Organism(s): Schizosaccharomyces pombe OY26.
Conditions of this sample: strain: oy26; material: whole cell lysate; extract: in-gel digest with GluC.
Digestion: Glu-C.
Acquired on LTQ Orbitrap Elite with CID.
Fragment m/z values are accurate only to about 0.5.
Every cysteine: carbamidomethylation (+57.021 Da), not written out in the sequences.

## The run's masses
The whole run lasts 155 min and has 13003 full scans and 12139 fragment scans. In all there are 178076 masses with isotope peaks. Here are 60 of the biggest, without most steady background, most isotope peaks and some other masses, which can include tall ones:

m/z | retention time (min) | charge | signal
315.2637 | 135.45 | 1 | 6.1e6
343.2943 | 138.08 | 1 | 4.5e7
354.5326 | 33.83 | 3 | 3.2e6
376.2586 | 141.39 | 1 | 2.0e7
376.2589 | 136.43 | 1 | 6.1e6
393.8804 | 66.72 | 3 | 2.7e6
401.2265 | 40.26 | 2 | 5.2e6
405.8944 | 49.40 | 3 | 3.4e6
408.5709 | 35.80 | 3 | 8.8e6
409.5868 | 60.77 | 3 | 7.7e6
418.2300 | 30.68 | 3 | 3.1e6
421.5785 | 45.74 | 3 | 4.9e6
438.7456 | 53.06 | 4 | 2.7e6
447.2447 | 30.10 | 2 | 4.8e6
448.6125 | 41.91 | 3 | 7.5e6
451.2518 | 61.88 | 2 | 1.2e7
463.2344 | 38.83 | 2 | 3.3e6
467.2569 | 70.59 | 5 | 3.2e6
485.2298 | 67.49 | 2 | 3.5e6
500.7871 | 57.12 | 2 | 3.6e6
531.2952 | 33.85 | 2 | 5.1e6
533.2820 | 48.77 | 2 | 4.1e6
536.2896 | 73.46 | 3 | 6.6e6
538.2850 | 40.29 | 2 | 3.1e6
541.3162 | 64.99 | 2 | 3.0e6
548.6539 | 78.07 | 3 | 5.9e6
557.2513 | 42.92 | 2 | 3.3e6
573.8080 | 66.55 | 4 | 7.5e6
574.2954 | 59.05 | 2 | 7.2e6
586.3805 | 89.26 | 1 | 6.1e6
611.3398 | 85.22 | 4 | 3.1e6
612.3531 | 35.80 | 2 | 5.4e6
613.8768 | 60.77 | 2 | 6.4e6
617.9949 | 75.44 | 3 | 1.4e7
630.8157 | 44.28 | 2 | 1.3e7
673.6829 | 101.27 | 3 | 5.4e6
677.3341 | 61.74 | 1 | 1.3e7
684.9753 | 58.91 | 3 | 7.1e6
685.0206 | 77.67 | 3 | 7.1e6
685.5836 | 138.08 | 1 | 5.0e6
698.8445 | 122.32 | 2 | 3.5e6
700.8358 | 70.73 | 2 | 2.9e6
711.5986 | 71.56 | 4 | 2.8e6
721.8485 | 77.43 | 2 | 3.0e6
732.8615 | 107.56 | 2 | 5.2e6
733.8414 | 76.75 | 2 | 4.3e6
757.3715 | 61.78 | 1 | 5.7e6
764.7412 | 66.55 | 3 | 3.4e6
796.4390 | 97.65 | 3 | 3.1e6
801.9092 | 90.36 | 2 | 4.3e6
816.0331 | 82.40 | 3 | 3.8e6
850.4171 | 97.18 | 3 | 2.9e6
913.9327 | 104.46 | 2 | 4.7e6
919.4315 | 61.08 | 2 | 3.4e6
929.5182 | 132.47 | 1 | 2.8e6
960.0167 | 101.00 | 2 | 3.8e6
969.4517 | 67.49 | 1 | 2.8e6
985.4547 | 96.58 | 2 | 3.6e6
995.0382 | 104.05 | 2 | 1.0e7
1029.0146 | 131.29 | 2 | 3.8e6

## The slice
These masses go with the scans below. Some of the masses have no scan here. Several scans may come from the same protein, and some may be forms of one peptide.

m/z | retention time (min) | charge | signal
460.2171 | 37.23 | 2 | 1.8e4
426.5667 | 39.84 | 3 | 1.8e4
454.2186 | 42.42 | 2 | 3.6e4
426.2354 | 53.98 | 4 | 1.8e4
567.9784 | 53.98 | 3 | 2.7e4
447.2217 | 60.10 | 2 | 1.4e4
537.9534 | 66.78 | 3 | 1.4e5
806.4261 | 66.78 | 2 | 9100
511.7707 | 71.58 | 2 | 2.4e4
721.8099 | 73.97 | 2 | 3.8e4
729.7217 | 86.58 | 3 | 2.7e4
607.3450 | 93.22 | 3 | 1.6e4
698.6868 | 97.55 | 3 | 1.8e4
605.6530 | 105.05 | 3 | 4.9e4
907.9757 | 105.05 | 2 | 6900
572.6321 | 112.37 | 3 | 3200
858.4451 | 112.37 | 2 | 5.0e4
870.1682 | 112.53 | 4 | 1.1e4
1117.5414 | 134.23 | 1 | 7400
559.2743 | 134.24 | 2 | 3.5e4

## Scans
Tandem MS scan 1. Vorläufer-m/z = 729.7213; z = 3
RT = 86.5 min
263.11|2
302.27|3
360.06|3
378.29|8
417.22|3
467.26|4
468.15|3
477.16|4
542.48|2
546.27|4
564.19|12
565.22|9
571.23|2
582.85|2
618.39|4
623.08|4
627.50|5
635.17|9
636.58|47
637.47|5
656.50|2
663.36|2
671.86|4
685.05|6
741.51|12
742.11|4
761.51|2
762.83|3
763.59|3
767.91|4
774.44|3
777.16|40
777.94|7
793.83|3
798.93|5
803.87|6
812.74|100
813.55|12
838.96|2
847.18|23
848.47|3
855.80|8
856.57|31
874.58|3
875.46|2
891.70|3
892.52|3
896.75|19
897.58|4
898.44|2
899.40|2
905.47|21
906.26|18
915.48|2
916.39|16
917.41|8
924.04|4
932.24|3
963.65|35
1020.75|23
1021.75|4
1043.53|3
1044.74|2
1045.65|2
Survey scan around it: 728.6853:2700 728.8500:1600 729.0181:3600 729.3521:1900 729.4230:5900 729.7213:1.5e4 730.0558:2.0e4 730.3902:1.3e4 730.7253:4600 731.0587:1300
Assignments:
y2 263.11
y4 477.16
y5 564.19
y6 635.17
y9 916.39
b12^2+ 636.58
b13^2+ 685.05
b14^2+ 741.51
b15^2+ 777.16
b16^2+ 812.74
b18^2+ 905.47
b20^2+ 1020.75
y3-H2O 360.06
b17-H2O^2+ 847.18
b18-H2O^2+ 896.75
y9 iso1 917.41
Likeliest peptide: VKSTTVTRLDGLPLAASVDDE [0.99]
From: Protein transport protein sec22 (sec22, Q9Y7L0)

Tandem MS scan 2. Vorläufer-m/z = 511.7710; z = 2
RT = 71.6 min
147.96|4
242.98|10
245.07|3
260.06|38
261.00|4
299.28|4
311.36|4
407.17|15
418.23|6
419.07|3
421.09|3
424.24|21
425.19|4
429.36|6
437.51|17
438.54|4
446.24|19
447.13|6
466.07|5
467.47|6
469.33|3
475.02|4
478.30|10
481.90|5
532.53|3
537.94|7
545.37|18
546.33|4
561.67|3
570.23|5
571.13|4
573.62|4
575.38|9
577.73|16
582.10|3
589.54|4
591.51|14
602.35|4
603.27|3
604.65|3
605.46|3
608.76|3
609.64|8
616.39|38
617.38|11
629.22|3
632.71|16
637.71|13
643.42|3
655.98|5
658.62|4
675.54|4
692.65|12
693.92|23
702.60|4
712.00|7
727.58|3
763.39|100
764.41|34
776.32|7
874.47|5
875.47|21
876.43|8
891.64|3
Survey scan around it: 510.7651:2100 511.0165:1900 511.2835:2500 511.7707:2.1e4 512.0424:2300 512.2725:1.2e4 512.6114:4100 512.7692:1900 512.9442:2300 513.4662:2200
Assignments:
y1 147.96
y4 446.24
y5 545.37
y6 616.39
y7 763.39
y8 891.64
b2 260.06
b3 407.17
b4 478.30
b7 776.32
b8 875.47
y8-NH3 874.47
b2-NH3 242.98
y4 iso1 447.13
y5 iso1 546.33
y6 iso1 617.38
y7 iso1 764.41
b8 iso1 876.43
Likeliest peptide: MQFAVKAVE [0.99]
From: Protein PBDC1 homolog (SPBC3E7.07c, O59727)

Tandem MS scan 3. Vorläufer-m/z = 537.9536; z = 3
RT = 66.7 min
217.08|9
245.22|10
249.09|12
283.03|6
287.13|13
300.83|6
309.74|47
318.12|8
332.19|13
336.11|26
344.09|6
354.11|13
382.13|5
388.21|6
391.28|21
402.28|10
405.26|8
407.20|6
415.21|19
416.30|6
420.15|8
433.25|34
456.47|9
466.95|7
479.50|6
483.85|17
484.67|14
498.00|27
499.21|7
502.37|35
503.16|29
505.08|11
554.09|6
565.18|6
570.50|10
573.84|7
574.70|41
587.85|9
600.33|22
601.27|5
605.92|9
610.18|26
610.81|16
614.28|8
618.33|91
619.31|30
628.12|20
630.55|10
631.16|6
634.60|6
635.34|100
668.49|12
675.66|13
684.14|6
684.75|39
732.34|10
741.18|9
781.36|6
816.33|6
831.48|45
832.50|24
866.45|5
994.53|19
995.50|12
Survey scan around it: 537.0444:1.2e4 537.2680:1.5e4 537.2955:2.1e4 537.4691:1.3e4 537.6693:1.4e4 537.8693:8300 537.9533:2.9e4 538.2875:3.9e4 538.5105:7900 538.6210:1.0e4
Assignments:
y4 420.15
y6 618.33
y6^2+ 309.74
y7 781.36
y7^2+ 391.28
y12^2+ 684.75
y13^2+ 741.18
b2 245.22
b3 344.09
b6 732.34
b7 831.48
b8 994.53
b8^2+ 498.00
y4-H2O 402.28
y6-H2O 600.33
y7-H2O^2+ 382.13
b7-H2O^2+ 407.20
b10-H2O^2+ 587.85
a2 217.08
y6 iso1 619.31
b7 iso1 832.50
b8 iso1 995.50
Likeliest peptide: MLVKPYVYPTSGKE [0.99]
From: ATPase get3 (get3, Q9P7F8)

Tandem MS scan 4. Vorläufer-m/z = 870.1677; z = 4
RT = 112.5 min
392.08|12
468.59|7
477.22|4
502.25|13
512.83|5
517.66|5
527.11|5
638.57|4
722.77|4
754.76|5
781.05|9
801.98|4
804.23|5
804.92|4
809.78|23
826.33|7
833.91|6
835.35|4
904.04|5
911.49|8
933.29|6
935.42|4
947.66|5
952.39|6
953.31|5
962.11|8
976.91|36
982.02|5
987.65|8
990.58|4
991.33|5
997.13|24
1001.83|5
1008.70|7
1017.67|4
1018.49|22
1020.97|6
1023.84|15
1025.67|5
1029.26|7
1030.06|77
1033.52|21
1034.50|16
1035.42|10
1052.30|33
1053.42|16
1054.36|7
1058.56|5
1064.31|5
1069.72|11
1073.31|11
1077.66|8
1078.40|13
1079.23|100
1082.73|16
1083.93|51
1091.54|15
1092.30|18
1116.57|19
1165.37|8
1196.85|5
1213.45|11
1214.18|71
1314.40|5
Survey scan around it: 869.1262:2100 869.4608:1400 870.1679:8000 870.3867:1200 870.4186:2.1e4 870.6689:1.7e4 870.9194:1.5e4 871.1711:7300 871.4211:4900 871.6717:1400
Assignments: none made
Likeliest peptide: no confident match

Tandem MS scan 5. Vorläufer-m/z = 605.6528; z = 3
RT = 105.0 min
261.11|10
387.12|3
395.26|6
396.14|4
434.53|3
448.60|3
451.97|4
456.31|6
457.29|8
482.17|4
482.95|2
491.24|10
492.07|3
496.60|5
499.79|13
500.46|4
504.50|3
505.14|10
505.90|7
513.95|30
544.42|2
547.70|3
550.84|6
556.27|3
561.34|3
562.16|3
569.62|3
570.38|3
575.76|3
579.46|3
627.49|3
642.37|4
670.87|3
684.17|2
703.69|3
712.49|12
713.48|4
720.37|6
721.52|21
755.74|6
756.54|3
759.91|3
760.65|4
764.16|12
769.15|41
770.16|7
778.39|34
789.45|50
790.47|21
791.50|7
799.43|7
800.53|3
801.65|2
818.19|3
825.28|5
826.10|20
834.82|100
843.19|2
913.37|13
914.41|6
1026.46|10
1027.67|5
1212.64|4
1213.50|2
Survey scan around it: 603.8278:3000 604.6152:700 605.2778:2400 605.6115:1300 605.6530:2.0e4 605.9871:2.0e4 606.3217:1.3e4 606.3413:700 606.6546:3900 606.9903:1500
Assignments:
y2 261.11
y6 789.45
y7^2+ 451.97
b7 799.43
b8 913.37
b8^2+ 457.29
b9 1026.46
b9^2+ 513.95
b10 1212.64
b11^2+ 670.87
b12^2+ 721.52
b13^2+ 778.39
b14^2+ 834.82
y8-H2O^2+ 499.79
b12-H2O^2+ 712.49
b13-H2O^2+ 769.15
b9-H2O^2+ or b9-NH3^2+ 505.14
y6 iso1 790.47
b7 iso1 800.53
b8 iso1 914.41
b10 iso1 1213.50
Likeliest peptide: NVHYLGDNLWKTILE [0.99]
From: Translation machinery-associated protein 20 (tma20, P87313)

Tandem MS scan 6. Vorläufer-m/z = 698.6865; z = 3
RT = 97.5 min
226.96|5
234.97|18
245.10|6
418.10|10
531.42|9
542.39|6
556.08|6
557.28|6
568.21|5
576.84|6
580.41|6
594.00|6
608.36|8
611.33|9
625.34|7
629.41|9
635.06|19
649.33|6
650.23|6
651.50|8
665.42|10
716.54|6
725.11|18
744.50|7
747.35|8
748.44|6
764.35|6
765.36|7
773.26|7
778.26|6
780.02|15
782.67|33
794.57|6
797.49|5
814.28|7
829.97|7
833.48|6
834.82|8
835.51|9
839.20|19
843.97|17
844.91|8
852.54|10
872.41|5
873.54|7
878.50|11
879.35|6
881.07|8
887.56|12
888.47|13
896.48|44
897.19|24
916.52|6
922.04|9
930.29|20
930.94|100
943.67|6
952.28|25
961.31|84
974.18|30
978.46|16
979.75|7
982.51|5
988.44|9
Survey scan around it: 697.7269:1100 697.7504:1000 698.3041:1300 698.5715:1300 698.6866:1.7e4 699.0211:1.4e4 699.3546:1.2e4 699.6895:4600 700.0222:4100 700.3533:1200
Assignments:
y2 234.97
y7 764.35
y9 978.46
y13^2+ 725.11
y14^2+ 782.67
y15^2+ 839.20
y16^2+ 896.48
y17^2+ 961.31
b3 418.10
b8 988.44
b14^2+ 852.54
b15^2+ 881.07
b16^2+ 930.94
b17^2+ 974.18
y16-H2O^2+ 887.56
Likeliest peptide: [Acetyl]-MEDLDTKIKTLKNMGVSE [0.99]
From: UBA domain-containing protein 6 (ucp6, Q10187)

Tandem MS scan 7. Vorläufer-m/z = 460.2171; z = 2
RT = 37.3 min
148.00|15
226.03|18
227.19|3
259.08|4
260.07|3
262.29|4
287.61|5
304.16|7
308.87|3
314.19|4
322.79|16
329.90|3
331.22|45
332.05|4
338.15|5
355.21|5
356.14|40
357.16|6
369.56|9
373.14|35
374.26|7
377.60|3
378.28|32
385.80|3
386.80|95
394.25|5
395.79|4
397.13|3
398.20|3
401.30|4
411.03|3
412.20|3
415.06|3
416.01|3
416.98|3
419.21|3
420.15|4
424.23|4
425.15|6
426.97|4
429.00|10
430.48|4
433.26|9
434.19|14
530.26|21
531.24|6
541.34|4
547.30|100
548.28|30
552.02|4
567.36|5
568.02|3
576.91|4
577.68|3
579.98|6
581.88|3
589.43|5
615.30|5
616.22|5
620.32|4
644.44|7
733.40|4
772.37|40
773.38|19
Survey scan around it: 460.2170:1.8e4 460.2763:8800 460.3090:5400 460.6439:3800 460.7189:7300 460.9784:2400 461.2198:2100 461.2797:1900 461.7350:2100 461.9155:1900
Assignments:
y1 148.00
y3 373.14
y5 616.22
y6 772.37
b2 304.16
b3 433.26
b4 547.30
b5 644.44
b5^2+ 322.79
y2-NH3 259.08
y3-H2O 355.21
y3-NH3 356.14
b4-NH3 530.26
y6^2+ or b6^2+ 386.80
y3-NH3 iso1 357.16
y3 iso1 374.26
b4-NH3 iso1 531.24
b4 iso1 548.28
y6 iso1 773.38
Likeliest peptide: FRENPQE [0.98]
From: Ubiquitin-conjugating enzyme E2 15 (ubc15, Q9Y818)

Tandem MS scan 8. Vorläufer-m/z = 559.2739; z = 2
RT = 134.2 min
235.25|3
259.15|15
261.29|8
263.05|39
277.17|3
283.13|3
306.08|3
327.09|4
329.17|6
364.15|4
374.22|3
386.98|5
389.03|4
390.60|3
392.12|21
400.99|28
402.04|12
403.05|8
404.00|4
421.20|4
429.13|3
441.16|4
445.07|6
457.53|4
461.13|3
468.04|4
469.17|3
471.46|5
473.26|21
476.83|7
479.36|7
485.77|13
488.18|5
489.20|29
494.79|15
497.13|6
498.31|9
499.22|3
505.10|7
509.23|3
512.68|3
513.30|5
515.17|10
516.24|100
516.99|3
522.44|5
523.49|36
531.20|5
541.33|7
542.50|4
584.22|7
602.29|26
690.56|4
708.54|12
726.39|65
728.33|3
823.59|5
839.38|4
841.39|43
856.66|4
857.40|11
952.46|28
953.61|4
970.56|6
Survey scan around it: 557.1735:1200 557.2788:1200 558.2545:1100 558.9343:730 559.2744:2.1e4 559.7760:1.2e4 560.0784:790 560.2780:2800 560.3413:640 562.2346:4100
Assignments:
y2 261.29
y5 516.24
y7 726.39
y8 841.39
b2 277.17
b3 392.12
b4 489.20
b5 602.29
b8 857.40
y5-H2O 498.31
b2-H2O 259.15
b3-H2O 374.22
b5-H2O 584.22
b8-H2O 839.38
b9-H2O 952.46
a3 364.15
a4 461.13
a7 728.33
y5-H2O iso1 499.22
b9-H2O iso1 953.61
Likeliest peptide: [Acetyl]-SFDPLPGTLE [0.99]
From: ATPase get3 (get3, Q9P7F8)

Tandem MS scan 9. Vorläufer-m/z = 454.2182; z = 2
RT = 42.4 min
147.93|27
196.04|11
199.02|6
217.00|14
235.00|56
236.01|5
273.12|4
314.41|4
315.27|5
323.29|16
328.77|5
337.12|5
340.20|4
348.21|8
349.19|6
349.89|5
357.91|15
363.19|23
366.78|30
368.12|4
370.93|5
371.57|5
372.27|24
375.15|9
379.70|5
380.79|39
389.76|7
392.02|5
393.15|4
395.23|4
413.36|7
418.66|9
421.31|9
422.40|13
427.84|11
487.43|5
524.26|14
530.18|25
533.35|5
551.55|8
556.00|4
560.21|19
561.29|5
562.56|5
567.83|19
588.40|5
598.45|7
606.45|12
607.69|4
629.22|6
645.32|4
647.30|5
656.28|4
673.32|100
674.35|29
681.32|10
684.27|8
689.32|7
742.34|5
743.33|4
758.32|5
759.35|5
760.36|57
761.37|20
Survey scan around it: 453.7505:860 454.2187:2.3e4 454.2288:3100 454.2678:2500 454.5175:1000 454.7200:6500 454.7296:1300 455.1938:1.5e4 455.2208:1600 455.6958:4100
Assignments:
y1 147.93
y2 235.00
y3 348.21
y6 689.32
b3 375.15
b5 560.21
b6 673.32
b7 760.36
b7^2+ 380.79
y2-H2O 217.00
b6-NH3 656.28
b7-H2O 742.34
a6 645.32
b5 iso1 561.29
b6 iso1 674.35
b7 iso1 761.37
Likeliest peptide: SMRANISE [0.90]
From: ATPase get3 (get3, Q9P7F8)

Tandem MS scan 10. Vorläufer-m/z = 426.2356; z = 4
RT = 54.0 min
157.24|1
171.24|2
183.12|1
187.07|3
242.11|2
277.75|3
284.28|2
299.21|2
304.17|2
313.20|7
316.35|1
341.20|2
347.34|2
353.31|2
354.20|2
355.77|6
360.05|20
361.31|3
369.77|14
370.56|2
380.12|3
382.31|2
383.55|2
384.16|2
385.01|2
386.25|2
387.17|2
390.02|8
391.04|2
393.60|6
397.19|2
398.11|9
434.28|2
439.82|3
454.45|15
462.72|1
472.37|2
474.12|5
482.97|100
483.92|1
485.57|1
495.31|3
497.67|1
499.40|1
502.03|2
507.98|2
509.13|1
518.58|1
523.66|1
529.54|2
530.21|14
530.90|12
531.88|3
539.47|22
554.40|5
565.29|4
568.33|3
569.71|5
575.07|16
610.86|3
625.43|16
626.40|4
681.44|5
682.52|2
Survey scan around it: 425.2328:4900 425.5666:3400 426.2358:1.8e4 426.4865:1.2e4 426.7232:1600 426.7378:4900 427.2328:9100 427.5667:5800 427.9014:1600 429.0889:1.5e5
Assignments:
y5 565.29
y8^2+ 454.45
y9^2+ 482.97
y10^2+ 539.47
y10^3+ 360.05
y11^2+ 575.07
b4 386.25
b6 554.40
b7 625.43
b8^2+ 369.77
b9^2+ or y7^2+ 398.11
b7 iso1 626.40
Likeliest peptide: GKEAPAAIGLTKMSAKE [0.99]
From: Translation machinery-associated protein 20 (tma20, P87313)

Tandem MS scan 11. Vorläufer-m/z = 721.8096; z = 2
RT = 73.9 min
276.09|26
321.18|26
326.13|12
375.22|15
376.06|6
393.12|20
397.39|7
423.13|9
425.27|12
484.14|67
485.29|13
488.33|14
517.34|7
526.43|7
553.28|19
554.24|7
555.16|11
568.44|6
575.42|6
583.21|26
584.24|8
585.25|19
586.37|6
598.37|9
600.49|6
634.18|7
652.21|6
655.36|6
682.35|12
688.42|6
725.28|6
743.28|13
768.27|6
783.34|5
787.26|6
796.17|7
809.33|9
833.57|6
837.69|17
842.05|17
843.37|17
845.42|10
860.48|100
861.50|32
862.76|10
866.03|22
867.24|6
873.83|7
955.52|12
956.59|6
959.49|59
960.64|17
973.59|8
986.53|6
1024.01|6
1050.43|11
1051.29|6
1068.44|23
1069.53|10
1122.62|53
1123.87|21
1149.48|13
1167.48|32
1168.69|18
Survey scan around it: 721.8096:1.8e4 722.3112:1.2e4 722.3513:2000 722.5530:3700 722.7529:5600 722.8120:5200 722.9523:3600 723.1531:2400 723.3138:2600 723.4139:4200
Assignments:
y2 276.09
y3 375.22
y4 488.33
y7 860.48
y8 959.49
y9 1122.62
b2 321.18
b3 484.14
b4 583.21
b5 743.28
b8 1068.44
b9 1167.48
y6-H2O 682.35
y7-NH3 843.37
b5-H2O 725.28
b8-H2O 1050.43
b9-H2O 1149.48
a4 555.16
b3 iso1 485.29
b4 iso1 584.24
y7 iso1 861.50
y8 iso1 960.64
b8-H2O iso1 1051.29
b8 iso1 1069.53
Likeliest peptide: CCYVCPDIVKE [0.99]
From: Actin-related protein 3 (act2, P32390)

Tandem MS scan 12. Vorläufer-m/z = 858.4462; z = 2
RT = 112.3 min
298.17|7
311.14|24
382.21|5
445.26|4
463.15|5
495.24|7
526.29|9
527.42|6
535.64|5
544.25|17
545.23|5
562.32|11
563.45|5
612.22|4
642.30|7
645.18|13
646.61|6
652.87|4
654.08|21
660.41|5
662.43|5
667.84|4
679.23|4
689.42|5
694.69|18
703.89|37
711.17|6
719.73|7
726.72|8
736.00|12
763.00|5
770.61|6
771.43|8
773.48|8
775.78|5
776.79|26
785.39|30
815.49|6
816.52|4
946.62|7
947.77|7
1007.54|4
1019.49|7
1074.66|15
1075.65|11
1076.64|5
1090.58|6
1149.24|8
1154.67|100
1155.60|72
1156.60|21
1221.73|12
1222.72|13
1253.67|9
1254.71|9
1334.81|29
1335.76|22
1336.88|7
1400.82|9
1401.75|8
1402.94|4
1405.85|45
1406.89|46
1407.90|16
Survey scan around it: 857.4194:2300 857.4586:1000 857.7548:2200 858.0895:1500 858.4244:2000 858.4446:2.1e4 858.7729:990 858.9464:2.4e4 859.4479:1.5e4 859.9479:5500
Assignments:
y2 311.14
y3 382.21
y4 495.24
y5 642.30
y9 1154.67
y10 1253.67
y11 1400.82
b5 562.32
b7 815.49
b8 946.62
b9 1074.66
b10 1221.73
b11 1334.81
b12 1405.85
b3-H2O 298.17
b4-H2O 445.26
b5-H2O 544.25
b5-H2O iso1 545.23
b5 iso1 563.45
b9 iso1 1075.65
y9 iso1 1155.60
b11 iso1 1335.76
y11 iso1 1401.75
b12 iso1 1406.89
Likeliest peptide: TTIFVPRMQFLAYE [0.99]
From: Protein PBDC1 homolog (SPBC3E7.07c, O59727)

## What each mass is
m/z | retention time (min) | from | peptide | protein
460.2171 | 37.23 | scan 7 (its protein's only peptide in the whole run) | FRENPQE | ubc15 (rests on one peptide)
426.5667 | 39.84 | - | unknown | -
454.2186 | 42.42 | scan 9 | SMRANISE | get3
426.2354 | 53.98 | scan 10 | GKEAPAAIGLTKMSAKE | tma20
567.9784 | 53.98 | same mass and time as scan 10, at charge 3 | GKEAPAAIGLTKMSAKE | tma20
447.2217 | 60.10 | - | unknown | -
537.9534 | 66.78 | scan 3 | MLVKPYVYPTSGKE | get3
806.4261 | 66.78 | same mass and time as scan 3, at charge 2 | MLVKPYVYPTSGKE | get3
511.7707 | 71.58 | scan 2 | MQFAVKAVE | SPBC3E7.07c
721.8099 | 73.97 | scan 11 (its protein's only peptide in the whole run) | CCYVCPDIVKE | act2 (rests on one peptide)
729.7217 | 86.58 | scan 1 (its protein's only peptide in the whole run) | VKSTTVTRLDGLPLAASVDDE | sec22 (rests on one peptide)
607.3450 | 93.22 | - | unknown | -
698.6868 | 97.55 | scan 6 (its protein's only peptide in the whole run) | [Acetyl]-MEDLDTKIKTLKNMGVSE | ucp6 (rests on one peptide)
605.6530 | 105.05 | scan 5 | NVHYLGDNLWKTILE | tma20
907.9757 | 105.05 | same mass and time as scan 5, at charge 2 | NVHYLGDNLWKTILE | tma20
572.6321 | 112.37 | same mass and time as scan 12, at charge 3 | TTIFVPRMQFLAYE | SPBC3E7.07c
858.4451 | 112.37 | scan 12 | TTIFVPRMQFLAYE | SPBC3E7.07c
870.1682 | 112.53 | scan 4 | unknown | -
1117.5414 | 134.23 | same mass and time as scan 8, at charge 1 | [Acetyl]-SFDPLPGTLE | get3
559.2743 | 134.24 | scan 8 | [Acetyl]-SFDPLPGTLE | get3

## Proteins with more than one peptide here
- Scans 2 and 12: 2 peptides of Protein PBDC1 homolog (SPBC3E7.07c, O59727). These scans cover residues 19-27 and 119-132 of its 147 residues.
- Scans 3, 8 and 9: 3 peptides of ATPase get3 (get3, Q9P7F8). These scans cover residues 2-11, 204-211 and 316-329 of its 329 residues.
- Scans 5 and 10: 2 peptides of Translation machinery-associated protein 20 (tma20, P87313). These scans cover residues 139-155 and 167-181 of its 181 residues.